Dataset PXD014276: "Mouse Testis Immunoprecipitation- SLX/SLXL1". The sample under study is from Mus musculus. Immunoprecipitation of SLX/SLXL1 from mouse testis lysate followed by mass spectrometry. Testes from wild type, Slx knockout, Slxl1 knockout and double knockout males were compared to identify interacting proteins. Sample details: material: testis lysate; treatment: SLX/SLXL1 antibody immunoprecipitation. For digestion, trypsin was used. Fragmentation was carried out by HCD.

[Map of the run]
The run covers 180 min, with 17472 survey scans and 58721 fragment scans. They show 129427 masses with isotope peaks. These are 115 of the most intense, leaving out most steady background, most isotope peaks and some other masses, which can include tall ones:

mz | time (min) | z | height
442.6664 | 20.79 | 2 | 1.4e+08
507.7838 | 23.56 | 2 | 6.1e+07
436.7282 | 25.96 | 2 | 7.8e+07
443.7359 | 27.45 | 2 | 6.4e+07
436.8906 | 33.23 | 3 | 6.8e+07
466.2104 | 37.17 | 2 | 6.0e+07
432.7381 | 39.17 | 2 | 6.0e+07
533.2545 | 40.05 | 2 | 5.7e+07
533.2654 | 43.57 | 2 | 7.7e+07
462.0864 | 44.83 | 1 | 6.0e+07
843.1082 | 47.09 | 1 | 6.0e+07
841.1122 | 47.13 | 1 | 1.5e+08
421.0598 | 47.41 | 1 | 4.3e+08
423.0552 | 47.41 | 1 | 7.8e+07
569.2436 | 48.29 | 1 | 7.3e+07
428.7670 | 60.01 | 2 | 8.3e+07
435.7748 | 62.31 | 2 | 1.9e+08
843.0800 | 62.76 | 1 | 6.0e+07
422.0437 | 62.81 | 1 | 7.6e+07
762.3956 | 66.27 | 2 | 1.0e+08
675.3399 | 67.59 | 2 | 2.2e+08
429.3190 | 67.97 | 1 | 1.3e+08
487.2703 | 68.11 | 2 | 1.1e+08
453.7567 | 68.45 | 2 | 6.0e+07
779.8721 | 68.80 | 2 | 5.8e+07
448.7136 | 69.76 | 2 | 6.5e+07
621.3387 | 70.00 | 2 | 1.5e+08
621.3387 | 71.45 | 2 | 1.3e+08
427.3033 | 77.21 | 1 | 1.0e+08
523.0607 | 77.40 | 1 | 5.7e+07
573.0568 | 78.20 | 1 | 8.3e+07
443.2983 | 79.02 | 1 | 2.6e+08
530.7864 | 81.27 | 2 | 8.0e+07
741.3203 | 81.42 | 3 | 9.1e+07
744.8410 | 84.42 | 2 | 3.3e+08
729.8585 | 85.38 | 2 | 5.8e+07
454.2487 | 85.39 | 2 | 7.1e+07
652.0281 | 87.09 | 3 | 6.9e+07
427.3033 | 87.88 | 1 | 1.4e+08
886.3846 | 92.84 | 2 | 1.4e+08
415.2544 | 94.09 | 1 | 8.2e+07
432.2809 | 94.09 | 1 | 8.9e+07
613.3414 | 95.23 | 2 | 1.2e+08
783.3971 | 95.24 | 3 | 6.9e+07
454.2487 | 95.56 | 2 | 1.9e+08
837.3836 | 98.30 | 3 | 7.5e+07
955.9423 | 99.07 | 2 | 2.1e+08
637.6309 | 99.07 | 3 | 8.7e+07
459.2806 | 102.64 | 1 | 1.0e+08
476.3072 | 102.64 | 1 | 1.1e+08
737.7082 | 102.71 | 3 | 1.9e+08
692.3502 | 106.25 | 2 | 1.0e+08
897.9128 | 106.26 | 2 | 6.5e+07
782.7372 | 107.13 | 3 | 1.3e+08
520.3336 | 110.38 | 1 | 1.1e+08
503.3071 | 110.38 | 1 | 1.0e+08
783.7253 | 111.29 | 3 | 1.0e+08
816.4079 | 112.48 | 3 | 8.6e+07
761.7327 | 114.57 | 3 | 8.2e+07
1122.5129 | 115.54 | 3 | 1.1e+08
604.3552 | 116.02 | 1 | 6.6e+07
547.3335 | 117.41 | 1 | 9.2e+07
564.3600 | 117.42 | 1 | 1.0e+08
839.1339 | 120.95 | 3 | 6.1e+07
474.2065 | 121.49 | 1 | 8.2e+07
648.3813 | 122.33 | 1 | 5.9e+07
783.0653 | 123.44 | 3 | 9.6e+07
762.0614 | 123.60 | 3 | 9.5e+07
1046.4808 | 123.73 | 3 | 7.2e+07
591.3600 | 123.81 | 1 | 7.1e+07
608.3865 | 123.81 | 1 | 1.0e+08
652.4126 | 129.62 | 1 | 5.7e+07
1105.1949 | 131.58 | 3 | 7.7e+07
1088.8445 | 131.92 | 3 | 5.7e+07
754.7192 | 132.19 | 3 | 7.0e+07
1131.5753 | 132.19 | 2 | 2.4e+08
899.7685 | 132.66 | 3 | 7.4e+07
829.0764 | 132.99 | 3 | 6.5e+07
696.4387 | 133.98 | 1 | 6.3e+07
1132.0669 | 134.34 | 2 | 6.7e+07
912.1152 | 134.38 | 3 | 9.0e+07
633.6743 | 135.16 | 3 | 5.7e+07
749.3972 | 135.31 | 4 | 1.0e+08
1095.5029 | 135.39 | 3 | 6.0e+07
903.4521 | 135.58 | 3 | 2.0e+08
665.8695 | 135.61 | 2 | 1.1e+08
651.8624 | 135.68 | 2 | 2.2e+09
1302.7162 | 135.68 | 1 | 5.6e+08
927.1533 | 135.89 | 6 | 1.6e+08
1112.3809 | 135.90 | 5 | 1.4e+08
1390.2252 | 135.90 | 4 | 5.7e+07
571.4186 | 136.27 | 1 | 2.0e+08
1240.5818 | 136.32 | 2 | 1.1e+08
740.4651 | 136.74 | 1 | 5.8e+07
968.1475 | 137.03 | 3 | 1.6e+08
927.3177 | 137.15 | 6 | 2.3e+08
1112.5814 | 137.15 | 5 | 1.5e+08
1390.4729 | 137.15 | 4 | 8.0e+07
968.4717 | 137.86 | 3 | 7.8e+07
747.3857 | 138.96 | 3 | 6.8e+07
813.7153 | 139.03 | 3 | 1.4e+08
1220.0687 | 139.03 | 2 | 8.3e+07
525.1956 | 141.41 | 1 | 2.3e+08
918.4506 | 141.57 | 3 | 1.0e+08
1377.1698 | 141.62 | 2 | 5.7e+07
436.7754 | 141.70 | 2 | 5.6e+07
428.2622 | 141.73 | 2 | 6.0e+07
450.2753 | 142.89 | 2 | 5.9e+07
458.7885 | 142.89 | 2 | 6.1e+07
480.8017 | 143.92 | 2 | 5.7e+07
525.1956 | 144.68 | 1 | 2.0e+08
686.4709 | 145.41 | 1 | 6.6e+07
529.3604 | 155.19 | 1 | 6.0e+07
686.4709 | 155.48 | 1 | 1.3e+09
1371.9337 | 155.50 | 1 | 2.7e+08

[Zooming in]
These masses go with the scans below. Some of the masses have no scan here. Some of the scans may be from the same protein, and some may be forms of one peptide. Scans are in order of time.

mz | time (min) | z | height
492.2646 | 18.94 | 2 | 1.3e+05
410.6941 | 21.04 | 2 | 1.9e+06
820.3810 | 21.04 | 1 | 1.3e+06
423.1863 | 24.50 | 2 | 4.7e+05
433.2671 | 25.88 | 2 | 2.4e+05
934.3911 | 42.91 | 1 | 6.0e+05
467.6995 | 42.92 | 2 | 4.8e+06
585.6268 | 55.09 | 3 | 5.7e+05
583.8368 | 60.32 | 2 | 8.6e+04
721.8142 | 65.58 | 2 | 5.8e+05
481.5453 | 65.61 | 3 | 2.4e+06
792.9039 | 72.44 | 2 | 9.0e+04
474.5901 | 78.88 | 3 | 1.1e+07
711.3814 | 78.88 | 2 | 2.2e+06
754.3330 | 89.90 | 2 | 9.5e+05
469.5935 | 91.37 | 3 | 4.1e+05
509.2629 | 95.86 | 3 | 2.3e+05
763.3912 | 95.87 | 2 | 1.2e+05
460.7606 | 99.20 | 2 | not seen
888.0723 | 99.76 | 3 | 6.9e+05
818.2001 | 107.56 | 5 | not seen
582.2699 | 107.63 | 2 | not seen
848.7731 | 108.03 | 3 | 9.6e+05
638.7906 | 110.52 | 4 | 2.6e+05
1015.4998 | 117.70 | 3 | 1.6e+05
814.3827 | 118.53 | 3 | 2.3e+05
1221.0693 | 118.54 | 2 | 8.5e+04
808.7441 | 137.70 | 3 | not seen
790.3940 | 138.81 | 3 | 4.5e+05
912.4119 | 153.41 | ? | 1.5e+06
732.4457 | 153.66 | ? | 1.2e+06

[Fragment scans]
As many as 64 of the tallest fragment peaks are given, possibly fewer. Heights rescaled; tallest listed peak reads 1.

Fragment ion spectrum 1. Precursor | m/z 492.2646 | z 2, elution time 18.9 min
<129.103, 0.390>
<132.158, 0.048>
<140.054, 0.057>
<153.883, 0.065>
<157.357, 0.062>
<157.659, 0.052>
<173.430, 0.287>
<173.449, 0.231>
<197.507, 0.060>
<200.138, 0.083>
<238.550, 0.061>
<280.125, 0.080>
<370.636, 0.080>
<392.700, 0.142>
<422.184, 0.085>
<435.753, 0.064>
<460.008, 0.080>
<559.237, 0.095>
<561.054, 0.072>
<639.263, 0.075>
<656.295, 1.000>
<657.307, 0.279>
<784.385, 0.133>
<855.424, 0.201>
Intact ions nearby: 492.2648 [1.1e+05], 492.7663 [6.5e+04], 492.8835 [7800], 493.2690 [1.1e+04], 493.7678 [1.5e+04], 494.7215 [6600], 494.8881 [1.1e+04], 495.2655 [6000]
Fragment ions:
422.184	y3 +C(+57.02)SR
559.237	y4 +H
280.125	y4^2+
656.295	y5 +P
784.385	y6 +K
392.700	y6^2+
855.424	y7 +A
200.138	b2 +KA
639.263	y5-NH3
Sequence: KAKPHC(+57.02)SR
Match probability: 0.99

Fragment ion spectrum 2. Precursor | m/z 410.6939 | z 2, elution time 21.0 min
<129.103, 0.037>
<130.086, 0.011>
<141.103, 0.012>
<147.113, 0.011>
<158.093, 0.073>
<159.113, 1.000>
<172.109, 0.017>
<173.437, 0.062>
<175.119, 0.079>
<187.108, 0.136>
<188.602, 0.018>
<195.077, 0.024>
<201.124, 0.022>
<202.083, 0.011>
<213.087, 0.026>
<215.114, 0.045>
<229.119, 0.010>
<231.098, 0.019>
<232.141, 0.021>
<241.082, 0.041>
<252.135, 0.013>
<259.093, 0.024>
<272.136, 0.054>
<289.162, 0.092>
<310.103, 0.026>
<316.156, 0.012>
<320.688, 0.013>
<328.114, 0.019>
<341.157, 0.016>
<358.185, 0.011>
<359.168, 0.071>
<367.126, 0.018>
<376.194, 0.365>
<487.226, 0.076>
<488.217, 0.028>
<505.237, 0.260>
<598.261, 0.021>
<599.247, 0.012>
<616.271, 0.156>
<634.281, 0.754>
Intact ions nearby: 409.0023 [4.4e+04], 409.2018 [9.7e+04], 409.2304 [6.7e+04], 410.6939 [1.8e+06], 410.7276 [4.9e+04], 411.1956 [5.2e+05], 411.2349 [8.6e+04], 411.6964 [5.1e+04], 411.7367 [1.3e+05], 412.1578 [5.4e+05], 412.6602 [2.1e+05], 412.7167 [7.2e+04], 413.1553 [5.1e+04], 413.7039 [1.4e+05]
Fragment ions:
175.119	y1 +R
232.141	y2 +G
376.194	y4 +GS
188.602	y4^2+
505.237	y5 +E
158.093	y1-NH3
215.114	y2-NH3
358.185	y4-H2O
359.168	y4-NH3
487.226	y5-H2O
202.083	int(GSG)
Sequence: ESVEGSGR
Match probability: 0.95

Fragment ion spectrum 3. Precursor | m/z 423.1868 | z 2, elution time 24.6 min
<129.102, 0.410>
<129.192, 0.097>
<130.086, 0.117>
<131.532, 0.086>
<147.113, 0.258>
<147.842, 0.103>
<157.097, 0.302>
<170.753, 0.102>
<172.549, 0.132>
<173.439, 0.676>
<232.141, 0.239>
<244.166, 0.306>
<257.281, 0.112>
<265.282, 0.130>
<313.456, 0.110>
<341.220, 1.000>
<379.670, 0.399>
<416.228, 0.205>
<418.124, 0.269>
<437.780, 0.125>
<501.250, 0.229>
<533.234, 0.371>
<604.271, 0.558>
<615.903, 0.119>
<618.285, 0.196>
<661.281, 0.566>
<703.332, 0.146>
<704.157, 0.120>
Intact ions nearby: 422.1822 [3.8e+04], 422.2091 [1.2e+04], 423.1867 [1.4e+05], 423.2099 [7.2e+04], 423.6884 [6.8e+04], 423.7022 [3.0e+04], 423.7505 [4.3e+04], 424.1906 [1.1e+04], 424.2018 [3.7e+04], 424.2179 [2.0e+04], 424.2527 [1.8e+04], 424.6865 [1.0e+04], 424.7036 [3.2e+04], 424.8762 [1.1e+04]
Fragment ions:
147.113	y1 +K
244.166	y2 +P
341.220	y3 +P
501.250	y4 +C(+57.02)
661.281	y5 +C(+57.02)
379.670	y6^2+ +P
129.102	y1-H2O
130.086	y1-NH3
157.097	a2
418.124	int(PC(+57.02)C(+57.02))
Sequence: SPC(+57.02)C(+57.02)PPK
Match probability: 0.99

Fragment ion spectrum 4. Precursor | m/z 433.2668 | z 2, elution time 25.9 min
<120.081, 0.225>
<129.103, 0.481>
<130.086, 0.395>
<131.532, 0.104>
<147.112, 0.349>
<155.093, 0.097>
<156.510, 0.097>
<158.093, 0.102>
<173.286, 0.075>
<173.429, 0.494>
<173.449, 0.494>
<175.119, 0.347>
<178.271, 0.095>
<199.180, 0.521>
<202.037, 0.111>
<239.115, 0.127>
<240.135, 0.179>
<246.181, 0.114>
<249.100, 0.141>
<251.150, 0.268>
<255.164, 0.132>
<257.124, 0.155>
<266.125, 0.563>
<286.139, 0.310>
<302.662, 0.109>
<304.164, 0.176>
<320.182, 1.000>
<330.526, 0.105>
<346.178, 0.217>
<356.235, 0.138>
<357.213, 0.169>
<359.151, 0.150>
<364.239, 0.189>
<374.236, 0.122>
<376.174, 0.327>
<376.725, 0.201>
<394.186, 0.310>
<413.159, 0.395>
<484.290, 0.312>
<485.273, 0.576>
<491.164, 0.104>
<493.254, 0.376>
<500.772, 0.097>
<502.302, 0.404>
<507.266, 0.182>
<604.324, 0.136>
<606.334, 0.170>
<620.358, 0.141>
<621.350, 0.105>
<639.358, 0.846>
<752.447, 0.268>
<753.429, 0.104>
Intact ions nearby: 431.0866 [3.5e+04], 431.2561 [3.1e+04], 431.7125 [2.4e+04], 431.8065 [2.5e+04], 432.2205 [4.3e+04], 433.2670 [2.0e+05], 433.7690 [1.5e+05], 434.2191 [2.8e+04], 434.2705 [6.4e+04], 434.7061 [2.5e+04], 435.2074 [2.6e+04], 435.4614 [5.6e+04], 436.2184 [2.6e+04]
Fragment ions:
147.112	y1 +K
246.181	y2 +V
374.236	y3 +Q
502.302	y4 +Q
639.358	y5 +H
320.182	y5^2+
752.447	y6 +L
376.725	y6^2+
364.239	b3 +ILH
620.358	b5 +QQ
129.103	y1-H2O
130.086	y1-NH3
357.213	y3-NH3
484.290	y4-H2O
485.273	y4-NH3
199.180	a2
394.186	int(HQQ)
493.254	int(HQQV)
507.266	int(LHQQ)
Sequence: ILHQQVK
Match probability: 0.99

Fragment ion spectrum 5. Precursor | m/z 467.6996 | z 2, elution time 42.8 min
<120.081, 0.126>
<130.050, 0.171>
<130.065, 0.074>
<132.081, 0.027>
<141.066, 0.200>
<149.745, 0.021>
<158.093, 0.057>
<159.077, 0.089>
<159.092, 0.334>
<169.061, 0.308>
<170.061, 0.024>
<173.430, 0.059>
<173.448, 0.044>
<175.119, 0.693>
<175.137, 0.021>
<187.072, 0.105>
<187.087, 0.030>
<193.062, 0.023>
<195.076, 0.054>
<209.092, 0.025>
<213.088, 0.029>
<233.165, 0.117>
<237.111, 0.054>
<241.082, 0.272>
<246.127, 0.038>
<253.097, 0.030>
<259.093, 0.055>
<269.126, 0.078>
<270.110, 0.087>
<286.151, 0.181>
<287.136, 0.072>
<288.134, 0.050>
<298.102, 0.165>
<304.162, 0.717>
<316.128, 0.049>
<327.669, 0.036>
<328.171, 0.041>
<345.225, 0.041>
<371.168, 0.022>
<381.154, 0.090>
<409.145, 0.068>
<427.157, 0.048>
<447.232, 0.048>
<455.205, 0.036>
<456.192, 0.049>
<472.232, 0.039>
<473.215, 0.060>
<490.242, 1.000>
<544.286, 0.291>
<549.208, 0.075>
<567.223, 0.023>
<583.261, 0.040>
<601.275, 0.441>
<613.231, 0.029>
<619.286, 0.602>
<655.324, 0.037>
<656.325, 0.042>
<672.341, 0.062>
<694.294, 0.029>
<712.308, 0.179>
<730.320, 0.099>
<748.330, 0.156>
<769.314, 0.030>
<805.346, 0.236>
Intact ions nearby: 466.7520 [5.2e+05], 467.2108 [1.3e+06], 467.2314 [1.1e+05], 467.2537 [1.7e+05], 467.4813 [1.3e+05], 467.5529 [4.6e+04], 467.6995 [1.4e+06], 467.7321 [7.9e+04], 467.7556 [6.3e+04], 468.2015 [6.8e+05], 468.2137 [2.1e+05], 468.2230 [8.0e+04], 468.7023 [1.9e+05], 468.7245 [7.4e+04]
Fragment ions:
175.119	y1 +R
304.162	y2 +E
490.242	y3 +W
619.286	y4 +E
748.330	y5 +E
805.346	y6 +G
187.072	b2 +EG
158.093	y1-NH3
286.151	y2-H2O
287.136	y2-NH3
472.232	y3-H2O
473.215	y3-NH3
601.275	y4-H2O
730.320	y5-H2O
169.061	b2-H2O
298.102	b3-H2O
613.231	b5-H2O
159.077	a2
241.082	int(EE-H2O)
259.093	int(EE)
288.134	int(EW-CO)
316.128	int(EW)
159.092	W immonium
Sequence: EGEEWER
Match probability: 0.99

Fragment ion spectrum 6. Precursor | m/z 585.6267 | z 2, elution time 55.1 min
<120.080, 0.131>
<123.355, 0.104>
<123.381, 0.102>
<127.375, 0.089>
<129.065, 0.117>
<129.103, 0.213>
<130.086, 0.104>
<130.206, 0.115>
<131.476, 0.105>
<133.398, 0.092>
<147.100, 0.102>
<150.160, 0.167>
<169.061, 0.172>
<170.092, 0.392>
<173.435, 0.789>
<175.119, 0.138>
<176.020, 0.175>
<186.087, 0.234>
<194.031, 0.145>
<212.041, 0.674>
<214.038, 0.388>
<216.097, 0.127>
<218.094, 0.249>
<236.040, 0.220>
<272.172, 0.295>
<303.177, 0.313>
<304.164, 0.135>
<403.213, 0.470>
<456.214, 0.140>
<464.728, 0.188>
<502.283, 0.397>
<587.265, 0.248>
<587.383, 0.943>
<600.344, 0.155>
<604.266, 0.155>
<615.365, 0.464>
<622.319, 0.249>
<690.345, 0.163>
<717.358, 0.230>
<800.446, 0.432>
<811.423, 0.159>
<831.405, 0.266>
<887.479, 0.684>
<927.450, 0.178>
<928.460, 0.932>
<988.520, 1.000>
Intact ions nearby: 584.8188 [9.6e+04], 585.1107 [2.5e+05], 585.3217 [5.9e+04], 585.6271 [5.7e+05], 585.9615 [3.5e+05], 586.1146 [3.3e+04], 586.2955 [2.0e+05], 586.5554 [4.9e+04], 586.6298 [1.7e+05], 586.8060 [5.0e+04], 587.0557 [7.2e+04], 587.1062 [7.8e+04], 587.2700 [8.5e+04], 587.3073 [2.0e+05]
Fragment ions: none made
Sequence: unknown

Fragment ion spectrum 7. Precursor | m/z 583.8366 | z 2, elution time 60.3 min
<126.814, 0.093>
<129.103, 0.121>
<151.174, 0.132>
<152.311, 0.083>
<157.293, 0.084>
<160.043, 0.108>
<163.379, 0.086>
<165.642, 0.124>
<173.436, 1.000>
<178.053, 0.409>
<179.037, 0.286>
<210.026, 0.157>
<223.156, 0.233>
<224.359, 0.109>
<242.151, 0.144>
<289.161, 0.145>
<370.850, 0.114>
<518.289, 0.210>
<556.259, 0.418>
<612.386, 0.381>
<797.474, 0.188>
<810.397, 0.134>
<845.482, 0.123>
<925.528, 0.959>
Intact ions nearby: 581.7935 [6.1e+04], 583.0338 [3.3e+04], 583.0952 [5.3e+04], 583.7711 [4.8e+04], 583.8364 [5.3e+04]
Fragment ions:
289.161	y2 +NR
612.386	y5 +PLI
797.474	y7 +NA
925.528	y9 +GA
242.151	b2 +IQ
Sequence: IQGANAPLINR
Match probability: 0.90

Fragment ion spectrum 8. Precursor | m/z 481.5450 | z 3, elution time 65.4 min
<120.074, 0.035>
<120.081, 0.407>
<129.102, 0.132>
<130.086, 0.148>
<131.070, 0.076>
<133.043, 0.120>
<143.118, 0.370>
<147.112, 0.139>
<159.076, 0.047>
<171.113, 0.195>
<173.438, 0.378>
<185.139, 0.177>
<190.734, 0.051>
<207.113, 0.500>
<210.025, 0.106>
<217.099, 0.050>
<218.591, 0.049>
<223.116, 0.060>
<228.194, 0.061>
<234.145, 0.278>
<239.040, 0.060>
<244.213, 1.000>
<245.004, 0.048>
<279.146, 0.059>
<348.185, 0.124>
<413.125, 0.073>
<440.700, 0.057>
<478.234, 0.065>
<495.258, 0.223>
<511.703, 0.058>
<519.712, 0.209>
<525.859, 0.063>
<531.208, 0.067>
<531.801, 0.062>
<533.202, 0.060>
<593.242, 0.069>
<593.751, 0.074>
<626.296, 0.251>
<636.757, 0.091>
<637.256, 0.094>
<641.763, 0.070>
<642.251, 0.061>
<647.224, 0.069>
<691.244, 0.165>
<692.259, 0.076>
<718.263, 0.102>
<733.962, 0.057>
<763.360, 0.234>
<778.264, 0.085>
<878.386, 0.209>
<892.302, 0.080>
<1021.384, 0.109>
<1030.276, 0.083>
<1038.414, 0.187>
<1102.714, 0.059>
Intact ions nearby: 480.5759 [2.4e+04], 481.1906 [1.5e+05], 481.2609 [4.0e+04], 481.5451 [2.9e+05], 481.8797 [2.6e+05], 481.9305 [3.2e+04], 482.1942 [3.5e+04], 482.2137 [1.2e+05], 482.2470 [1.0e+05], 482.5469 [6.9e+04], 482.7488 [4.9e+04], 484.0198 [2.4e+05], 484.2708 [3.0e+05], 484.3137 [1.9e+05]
Fragment ions:
147.112	y1 +K
234.145	y2 +S
348.185	y3 +N
495.258	y4 +F
626.296	y5 +M
763.360	y6 +H
878.386	y7 +D
1038.414	y8 +C(+57.02)
519.712	y8^2+
593.242	y9^2+ +F
636.757	y10^2+ +S
171.113	b2 +VA
129.102	y1-H2O
130.086	y1-NH3
478.234	y4-NH3
1021.384	y8-NH3
143.118	a2
159.076	int(AS)
413.125	int(C(+57.02)DH)
120.081	F immonium
133.043	C(cam) immonium
637.256	y10^2+ iso1
Sequence: VASFC(+57.02)DHMFNSK
Match probability: 0.99

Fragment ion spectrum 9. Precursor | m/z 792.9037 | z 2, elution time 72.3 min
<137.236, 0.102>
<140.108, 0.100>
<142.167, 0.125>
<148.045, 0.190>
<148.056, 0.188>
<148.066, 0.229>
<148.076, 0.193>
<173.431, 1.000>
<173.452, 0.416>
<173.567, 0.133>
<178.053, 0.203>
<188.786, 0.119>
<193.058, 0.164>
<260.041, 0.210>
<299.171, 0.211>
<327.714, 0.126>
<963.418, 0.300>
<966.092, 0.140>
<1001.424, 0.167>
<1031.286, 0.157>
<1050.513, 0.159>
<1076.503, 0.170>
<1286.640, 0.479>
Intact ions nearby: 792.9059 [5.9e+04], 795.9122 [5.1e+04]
Fragment ions:
963.418	y9
1076.503	y10 +I
1286.640	y12 +PL
299.171	b3 +QAV
Sequence: QAVPLIGSQANSEDR
Match probability: 0.60

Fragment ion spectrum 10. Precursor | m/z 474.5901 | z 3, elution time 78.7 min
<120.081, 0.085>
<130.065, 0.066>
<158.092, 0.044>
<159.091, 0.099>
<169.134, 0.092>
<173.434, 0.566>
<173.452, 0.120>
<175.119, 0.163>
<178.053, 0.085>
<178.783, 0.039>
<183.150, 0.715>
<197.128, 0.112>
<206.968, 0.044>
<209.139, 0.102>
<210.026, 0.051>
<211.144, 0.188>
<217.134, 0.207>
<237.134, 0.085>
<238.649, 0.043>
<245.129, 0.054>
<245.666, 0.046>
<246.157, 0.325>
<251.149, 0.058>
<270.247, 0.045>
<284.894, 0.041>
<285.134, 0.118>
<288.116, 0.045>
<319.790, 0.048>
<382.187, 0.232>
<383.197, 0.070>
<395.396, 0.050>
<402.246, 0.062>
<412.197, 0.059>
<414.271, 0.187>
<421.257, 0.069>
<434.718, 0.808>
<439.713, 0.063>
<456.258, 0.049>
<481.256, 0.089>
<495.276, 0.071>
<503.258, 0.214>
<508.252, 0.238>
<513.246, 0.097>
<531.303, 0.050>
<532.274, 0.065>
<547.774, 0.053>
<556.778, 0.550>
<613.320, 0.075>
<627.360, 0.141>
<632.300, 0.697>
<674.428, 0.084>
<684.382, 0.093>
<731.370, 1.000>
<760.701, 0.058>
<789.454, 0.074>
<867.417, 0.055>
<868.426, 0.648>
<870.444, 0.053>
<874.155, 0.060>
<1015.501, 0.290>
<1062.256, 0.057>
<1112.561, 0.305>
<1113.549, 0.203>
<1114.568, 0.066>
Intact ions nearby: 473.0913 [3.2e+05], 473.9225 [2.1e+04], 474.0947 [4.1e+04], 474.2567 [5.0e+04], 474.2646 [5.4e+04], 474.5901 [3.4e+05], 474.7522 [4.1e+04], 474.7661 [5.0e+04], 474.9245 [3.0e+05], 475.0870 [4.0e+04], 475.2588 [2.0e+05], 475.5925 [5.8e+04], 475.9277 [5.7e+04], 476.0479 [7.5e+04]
Fragment ions:
175.119	y1 +R
246.157	y2 +A
503.258	y4 +QE
632.300	y5 +E
731.370	y6 +V
868.426	y7 +H
434.718	y7^2+
1015.501	y8 +F
508.252	y8^2+
1112.561	y9 +P
556.778	y9^2+
613.320	y10^2+ +L
197.128	b2 +VP
158.092	y1-NH3
547.774	y9-H2O^2+
169.134	a2
183.150	int(PL-CO)
209.139	int(HV-CO)
211.144	int(PL)
217.134	int(PF-CO)
237.134	int(HV)
245.129	int(PF)
285.134	int(FH)
382.187	int(PFH)
481.256	int(PFHV)
495.276	int(LPFH)
513.246	int(FHVE)
120.081	F immonium
Sequence: VPLPFHVEQEAR
Match probability: 0.99

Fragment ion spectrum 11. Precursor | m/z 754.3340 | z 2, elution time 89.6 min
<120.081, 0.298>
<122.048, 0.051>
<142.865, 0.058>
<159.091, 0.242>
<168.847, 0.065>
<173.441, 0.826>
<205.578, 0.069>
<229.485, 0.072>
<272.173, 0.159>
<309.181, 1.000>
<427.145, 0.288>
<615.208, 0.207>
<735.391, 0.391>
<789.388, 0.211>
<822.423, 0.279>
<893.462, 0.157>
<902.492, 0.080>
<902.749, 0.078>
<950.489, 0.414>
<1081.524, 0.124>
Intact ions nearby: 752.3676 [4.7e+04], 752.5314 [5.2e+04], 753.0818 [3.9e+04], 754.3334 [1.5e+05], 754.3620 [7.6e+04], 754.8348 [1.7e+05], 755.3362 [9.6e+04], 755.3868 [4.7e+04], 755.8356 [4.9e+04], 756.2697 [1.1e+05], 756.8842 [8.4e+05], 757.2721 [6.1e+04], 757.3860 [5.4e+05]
Fragment ions: none made
Sequence: none found

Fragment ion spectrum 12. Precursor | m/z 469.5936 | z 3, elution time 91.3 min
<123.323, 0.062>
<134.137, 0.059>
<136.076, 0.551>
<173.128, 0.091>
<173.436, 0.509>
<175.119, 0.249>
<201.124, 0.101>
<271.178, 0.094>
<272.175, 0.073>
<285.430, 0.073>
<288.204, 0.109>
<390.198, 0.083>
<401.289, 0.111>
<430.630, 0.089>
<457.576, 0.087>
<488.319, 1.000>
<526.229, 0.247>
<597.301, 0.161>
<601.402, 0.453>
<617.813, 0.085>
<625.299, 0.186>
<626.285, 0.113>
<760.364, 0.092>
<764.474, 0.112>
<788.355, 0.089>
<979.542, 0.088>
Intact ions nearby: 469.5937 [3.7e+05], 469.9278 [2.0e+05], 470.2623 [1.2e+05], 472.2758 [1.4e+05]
Fragment ions:
175.119	y1 +R
288.204	y2 +L
401.289	y3 +L
488.319	y4 +S
601.402	y5 +L
764.474	y6 +Y
271.178	y2-NH3
526.229	b5-H2O
625.299	b6-H2O
626.285	b6-NH3
788.355	b7-H2O
173.128	int(LS-CO)
201.124	int(LS)
136.076	Y immonium
Sequence: EGNKDVYLSLLR
Match probability: 0.99

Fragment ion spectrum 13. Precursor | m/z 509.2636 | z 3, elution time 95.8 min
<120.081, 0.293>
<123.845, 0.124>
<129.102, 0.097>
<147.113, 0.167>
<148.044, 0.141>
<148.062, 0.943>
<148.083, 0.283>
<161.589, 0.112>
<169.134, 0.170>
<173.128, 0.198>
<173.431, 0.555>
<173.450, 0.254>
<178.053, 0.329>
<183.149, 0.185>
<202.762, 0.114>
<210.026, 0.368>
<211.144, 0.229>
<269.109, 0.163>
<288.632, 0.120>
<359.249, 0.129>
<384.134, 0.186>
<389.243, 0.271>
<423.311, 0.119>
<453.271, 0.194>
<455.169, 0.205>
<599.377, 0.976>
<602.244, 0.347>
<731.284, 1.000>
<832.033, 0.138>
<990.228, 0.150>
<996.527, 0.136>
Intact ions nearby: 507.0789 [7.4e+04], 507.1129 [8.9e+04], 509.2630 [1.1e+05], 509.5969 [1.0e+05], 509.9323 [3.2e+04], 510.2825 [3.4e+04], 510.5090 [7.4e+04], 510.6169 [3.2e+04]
Fragment ions:
147.113	y1 +K
389.243	y3 +LE
599.377	y5 +PI
269.109	b2 +MH
384.134	b3 +D
455.169	b4 +A
602.244	b5 +F
731.284	b6 +E
129.102	y1-H2O
183.149	int(PI-CO)
211.144	int(PI)
453.271	int(PILE)
120.081	F immonium
Sequence: MHDAFEPVPILEK
Match probability: 0.99

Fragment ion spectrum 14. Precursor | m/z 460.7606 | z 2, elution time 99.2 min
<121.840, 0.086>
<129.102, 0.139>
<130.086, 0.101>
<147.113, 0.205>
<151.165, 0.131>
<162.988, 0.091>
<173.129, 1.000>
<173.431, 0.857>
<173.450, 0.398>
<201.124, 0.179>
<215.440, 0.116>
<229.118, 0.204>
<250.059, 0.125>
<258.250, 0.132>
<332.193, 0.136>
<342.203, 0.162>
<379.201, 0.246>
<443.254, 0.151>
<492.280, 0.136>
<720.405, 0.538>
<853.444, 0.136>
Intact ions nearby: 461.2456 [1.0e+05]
Fragment ions:
147.113	y1 +K
379.201	y3 +TM
492.280	y4 +L
720.405	y6 +DL
201.124	b2 +SL
129.102	y1-H2O
130.086	y1-NH3
173.129	a2
229.118	int(LD)
342.203	int(LDL)
443.254	int(DLLT)
Sequence: SLDLLTMK
Match probability: 0.98

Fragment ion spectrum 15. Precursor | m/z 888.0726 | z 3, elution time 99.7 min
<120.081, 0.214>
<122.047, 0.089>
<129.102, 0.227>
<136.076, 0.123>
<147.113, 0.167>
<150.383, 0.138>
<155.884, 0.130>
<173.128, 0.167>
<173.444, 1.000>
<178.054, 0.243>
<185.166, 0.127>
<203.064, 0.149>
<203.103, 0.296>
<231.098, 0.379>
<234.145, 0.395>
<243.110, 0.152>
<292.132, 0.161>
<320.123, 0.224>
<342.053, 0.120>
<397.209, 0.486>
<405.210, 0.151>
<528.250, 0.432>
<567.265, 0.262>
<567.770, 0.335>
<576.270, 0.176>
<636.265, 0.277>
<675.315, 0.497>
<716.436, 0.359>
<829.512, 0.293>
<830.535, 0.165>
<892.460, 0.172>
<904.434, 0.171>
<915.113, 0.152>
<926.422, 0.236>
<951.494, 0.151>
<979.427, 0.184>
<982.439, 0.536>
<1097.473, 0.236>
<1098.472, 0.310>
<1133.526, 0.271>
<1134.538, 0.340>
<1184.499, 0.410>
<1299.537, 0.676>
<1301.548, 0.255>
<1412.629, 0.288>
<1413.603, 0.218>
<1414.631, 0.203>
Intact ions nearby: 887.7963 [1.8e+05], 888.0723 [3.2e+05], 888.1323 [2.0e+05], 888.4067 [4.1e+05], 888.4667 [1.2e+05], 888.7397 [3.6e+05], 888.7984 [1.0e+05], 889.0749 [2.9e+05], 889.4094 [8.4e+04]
Fragment ions:
147.113	y1 +K
234.145	y2 +S
397.209	y3 +Y
528.250	y4 +M
675.315	y5 +F
982.439	y8 +GSY
1097.473	y9 +D
1184.499	y10 +S
1299.537	y11 +D
1412.629	y12 +L
231.098	b2 +TE
636.265	b5 +QNY
576.270	b10^2+
129.102	y1-H2O
1133.526	b10-H2O
567.265	b10-H2O^2+
203.103	a2
243.110	int(QN)
120.081	F immonium
136.076	Y immonium
567.770	b10-H2O^2+ iso1
1098.472	y9 iso1
1134.538	b10-H2O iso1
Sequence: TEQNYKNTATVLDSDGSYFMYSK
Match probability: 0.99

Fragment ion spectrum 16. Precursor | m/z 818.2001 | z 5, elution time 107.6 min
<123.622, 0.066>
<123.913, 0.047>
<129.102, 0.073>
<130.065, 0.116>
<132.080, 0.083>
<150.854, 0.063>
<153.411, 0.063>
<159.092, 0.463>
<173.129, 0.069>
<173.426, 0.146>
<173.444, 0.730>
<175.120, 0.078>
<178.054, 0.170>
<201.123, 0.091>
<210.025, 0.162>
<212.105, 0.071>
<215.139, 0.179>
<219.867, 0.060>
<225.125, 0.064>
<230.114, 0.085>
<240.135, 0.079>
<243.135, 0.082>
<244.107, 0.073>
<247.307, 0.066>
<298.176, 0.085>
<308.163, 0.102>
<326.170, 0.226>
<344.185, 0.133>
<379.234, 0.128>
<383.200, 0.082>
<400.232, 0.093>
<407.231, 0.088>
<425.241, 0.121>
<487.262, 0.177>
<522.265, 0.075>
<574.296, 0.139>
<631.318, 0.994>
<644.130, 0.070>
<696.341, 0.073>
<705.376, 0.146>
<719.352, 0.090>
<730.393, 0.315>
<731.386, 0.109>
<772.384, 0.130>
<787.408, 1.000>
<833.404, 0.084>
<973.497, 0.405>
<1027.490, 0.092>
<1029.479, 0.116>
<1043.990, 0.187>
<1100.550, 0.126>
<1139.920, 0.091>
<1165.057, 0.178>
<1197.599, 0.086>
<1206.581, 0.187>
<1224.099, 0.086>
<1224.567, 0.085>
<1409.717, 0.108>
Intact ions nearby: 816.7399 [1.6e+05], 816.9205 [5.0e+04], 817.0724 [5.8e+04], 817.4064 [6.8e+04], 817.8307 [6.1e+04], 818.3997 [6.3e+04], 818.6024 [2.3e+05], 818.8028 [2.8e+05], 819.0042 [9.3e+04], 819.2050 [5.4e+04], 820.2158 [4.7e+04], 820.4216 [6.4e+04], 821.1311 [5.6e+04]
Fragment ions:
175.120	y1 +R
400.232	y3 +PQ
487.262	y4 +S
574.296	y5 +S
631.318	y6 +G
730.393	y7 +V
787.408	y8 +G
973.497	y9 +W
243.135	b2 +EL
344.185	b3 +T
383.200	y3-NH3
225.125	b2-H2O
326.170	b3-H2O
425.241	b4-H2O
215.139	a2
173.129	int(TV-CO)
201.123	int(TV)
212.105	int(NP)
230.114	int(TQ)
240.135	int(PAA)
244.107	int(WG)
159.092	W immonium
Sequence: ELTVNPAAAGDVHPIMHHPPSQIDDLETQWGVGSSPQR
Match probability: 0.90

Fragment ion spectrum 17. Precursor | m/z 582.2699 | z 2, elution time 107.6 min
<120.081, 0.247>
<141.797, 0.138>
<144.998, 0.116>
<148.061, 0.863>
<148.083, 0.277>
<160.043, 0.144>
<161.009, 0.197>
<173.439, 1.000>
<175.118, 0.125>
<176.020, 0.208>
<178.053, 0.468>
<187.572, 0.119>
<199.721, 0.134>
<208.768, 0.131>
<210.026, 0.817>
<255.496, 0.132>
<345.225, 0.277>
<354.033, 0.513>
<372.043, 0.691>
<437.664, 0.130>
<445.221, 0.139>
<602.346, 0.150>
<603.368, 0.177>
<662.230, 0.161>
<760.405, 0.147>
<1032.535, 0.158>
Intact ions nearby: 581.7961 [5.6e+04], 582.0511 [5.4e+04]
Fragment ions: none made
Sequence: unknown

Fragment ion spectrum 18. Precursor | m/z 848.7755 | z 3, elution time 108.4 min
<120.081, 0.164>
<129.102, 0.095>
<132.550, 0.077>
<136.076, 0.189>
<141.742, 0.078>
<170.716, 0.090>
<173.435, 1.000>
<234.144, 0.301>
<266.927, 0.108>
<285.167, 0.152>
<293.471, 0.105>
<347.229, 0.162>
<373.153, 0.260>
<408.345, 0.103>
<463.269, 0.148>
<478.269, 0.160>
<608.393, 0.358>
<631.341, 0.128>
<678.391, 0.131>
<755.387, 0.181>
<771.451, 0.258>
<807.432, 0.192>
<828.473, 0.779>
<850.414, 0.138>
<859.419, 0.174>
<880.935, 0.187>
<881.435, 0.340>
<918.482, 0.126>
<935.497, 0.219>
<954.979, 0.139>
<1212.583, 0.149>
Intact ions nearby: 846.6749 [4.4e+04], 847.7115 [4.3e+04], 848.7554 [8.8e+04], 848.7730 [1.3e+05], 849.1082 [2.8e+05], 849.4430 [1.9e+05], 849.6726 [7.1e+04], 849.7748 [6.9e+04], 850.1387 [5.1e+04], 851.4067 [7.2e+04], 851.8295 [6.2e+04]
Fragment ions:
234.144	y2 +SK
347.229	y3 +I
478.269	y4 +M
678.391	y6 +TV
807.432	y7 +E
935.497	y8 +Q
285.167	b2 +QR
608.393	b5 +PII
771.451	b6 +Y
828.473	b7 +G
463.269	b8^2+ +P
129.102	y1-H2O
850.414	y15-NH3^2+
136.076	Y immonium
Sequence: QRPIIYGPPESEELQETVMISK
Match probability: 0.99

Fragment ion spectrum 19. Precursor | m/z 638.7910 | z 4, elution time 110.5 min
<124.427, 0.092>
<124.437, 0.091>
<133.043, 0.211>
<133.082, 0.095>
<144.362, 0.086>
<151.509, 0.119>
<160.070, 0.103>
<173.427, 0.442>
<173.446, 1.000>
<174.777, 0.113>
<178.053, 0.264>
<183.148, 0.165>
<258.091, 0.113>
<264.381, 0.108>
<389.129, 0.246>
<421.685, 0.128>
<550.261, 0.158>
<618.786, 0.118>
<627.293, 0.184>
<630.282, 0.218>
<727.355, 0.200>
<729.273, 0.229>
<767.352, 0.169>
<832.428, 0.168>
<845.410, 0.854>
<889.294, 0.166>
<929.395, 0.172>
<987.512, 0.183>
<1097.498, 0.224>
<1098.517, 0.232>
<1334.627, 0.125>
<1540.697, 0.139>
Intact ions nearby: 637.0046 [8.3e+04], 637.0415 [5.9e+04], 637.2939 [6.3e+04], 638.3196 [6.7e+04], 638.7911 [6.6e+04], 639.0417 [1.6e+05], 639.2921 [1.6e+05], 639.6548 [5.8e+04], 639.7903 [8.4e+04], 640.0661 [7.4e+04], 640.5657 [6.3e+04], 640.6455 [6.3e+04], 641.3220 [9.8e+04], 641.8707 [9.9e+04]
Fragment ions:
630.282	y4
627.293	y9^2+
727.355	y11^2+ +SL
832.428	y13^2+ +PI
389.129	b3 +MPC(+57.02)
729.273	b6 +PQD
889.294	b7 +C(+57.02)
1098.517	y8-H2O
550.261	y8-NH3^2+
618.786	y9-NH3^2+
133.043	C(cam) immonium
Sequence: MPC(+57.02)PQDC(+57.02)PISLHELMIHC(+57.02)WK
Match probability: 0.90

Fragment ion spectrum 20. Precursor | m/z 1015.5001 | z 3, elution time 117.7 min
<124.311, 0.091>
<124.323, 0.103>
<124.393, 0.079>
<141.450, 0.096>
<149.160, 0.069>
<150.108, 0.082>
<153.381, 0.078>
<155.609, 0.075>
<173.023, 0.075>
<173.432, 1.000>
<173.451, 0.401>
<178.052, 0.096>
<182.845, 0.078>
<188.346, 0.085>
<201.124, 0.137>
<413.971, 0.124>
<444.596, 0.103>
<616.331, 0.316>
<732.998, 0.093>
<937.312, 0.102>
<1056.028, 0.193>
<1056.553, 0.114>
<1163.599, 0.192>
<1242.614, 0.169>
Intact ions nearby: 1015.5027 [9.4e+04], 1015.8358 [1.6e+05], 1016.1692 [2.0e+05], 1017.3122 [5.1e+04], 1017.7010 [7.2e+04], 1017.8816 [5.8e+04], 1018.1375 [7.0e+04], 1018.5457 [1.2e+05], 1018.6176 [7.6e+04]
Fragment ions:
616.331	y6
1163.599	y10
1056.028	y18^2+
1242.614	y22^2+
201.124	b2 +VT
Sequence: VTISC(+57.02)SASQGISNYLNWYQQKPDGTVK
Match probability: 0.60

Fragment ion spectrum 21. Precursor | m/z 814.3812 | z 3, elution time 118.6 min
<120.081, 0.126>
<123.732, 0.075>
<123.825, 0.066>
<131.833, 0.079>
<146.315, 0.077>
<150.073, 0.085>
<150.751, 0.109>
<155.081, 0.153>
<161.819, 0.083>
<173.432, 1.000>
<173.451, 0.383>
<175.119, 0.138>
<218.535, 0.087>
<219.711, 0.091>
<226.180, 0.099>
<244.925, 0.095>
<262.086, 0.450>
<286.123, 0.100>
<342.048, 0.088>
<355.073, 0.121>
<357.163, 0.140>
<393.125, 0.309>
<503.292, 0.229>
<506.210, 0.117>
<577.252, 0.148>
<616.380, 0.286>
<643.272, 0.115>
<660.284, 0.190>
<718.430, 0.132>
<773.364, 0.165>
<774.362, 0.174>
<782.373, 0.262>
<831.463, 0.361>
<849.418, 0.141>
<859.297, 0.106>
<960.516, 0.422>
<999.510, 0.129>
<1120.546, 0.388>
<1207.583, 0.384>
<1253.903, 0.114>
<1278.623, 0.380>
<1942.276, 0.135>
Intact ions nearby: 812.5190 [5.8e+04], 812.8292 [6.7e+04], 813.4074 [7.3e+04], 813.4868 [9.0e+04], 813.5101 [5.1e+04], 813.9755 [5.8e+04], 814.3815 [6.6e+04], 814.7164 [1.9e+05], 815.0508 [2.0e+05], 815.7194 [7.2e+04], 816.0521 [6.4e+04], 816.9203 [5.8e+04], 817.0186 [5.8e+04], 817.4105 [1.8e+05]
Fragment ions:
175.119	y1 +R
503.292	y4 +NTL
616.380	y5 +L
831.463	y7 +NT
960.516	y8 +E
1120.546	y9 +C(+57.02)
1207.583	y10 +S
1278.623	y11 +A
782.373	y14^2+ +PGM
262.086	b2 +TC(+57.02)
393.125	b3 +M
506.210	b4 +I
577.252	b5 +A
660.284	b6-H2O
773.364	b7-H2O
155.081	int(PG)
286.123	int(PGM)
357.163	int(PGMA)
Sequence: TC(+57.02)MIATISPGMASC(+57.02)ENTLNTLR
Match probability: 0.99

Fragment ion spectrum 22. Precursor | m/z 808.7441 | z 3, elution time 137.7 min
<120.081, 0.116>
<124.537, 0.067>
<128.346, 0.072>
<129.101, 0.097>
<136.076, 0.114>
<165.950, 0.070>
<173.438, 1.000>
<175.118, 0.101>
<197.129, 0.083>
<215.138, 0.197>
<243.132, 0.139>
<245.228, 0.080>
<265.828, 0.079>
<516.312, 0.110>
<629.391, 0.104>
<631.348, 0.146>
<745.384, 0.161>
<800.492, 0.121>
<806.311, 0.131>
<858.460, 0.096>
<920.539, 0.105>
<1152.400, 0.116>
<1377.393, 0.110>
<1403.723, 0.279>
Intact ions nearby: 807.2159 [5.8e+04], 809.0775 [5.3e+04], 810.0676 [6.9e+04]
Fragment ions:
175.118	y1 +R
516.312	y4 +LLD
631.348	y5 +D
745.384	y6 +N
858.460	y7 +I
1403.723	y12
243.132	b2 +EL
215.138	a2
120.081	F immonium
136.076	Y immonium
Sequence: ELLVDC(+57.02)YKPTEAFINDLLDR
Match probability: 0.90

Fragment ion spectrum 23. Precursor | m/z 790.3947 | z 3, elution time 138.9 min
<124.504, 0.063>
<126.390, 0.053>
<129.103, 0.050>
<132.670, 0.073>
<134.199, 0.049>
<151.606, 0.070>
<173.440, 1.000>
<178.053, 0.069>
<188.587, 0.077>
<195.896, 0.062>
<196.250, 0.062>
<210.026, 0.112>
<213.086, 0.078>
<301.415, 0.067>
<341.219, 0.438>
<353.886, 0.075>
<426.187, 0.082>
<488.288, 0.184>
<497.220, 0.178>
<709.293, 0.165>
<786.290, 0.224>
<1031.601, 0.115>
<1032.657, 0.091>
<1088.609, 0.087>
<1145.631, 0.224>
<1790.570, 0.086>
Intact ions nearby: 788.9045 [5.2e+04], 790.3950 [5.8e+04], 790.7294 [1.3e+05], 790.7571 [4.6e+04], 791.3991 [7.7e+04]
Fragment ions:
341.219	y3 +PPK
488.288	y4 +F
1031.601	y9
1088.609	y10 +G
1145.631	y11 +G
786.290	b7
129.103	y1-H2O
497.220	int(PPC(+57.02)AA)
Sequence: EC(+57.02)PPC(+57.02)AAPDLLGGPSVFIFPPK
Match probability: 0.90

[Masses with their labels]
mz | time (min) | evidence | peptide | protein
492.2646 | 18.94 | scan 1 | KAKPHC(+57.02)SR | Rpl6
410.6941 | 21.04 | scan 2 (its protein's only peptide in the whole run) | ESVEGSGR | Samd14 (rests on one peptide)
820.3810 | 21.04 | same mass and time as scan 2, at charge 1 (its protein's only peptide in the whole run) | ESVEGSGR | Samd14 (rests on one peptide)
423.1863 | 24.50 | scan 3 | SPC(+57.02)C(+57.02)PPK | Smcp
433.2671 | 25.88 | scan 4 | ILHQQVK | Vps39 (or a close relative)
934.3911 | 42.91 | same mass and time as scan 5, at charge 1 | EGEEWER | Prdx4
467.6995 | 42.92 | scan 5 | EGEEWER | Prdx4
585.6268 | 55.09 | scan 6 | unknown | -
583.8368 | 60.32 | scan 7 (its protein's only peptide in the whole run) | IQGANAPLINR | Nme8 (rests on one peptide)
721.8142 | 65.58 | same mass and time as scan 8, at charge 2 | VASFC(+57.02)DHMFNSK | C1qc
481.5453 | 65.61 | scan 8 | VASFC(+57.02)DHMFNSK | C1qc
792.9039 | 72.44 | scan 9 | QAVPLIGSQANSEDR (uncertain) | Cdkn1b, if the peptide is right
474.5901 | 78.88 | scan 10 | VPLPFHVEQEAR | Prdx4
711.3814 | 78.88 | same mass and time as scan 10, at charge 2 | VPLPFHVEQEAR | Prdx4
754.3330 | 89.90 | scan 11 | unknown | -
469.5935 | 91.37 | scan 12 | EGNKDVYLSLLR | Vps39
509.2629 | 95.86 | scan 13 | MHDAFEPVPILEK | Vps39
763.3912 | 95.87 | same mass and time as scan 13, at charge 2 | MHDAFEPVPILEK | Vps39
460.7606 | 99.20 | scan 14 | SLDLLTMK | Septin14
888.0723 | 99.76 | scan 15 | TEQNYKNTATVLDSDGSYFMYSK | MAb 44B1 heavy chain (A0A0E4B366)
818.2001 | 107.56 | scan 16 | ELTVNPAAAGDVHPIMHHPPSQIDDLETQWGVGSSPQR | Kif2a
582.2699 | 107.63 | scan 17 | unknown | -
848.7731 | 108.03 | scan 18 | QRPIIYGPPESEELQETVMISK | Prdx4
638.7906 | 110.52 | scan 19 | MPC(+57.02)PQDC(+57.02)PISLHELMIHC(+57.02)WK | Fyn
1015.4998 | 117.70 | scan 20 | VTISC(+57.02)SASQGISNYLNWYQQKPDGTVK (uncertain) | Ig-like domain-containing protein (I6L991), if the peptide is right
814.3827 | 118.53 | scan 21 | TC(+57.02)MIATISPGMASC(+57.02)ENTLNTLR | Kif2a
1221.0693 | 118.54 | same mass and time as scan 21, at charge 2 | TC(+57.02)MIATISPGMASC(+57.02)ENTLNTLR | Kif2a
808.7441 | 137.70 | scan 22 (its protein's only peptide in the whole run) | ELLVDC(+57.02)YKPTEAFINDLLDR | Ppp1r14bl (rests on one peptide)
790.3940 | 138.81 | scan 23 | EC(+57.02)PPC(+57.02)AAPDLLGGPSVFIFPPK | MAb 44B1 heavy chain (A0A0E4B366)
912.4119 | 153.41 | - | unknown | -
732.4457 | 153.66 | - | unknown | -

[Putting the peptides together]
- Scans 4, 12 and 13: 3 peptides of Vam6/Vps39-like protein (Vps39, Q8R5L3). These scans cover residues 1-13, 732-743 and 837-843 of its 886 residues. 1 of the peptides could also come from a close relative.
- Scans 5, 10 and 18: 3 peptides of thioredoxin-dependent peroxiredoxin (Prdx4, B1AZS9). These scans cover residues 25-43 and 48-69 of its 229 residues.
- Scans 15 and 23: 2 peptides of MAb 44B1 heavy chain (HC, A0A0E4B366). These scans cover residues 250-271 and 412-434 of its 472 residues.
- Scans 16 and 21: 2 peptides of Kinesin-like protein KIF2A (Kif2a, P28740). These scans cover residues 523-544 and 551-588 of its 705 residues.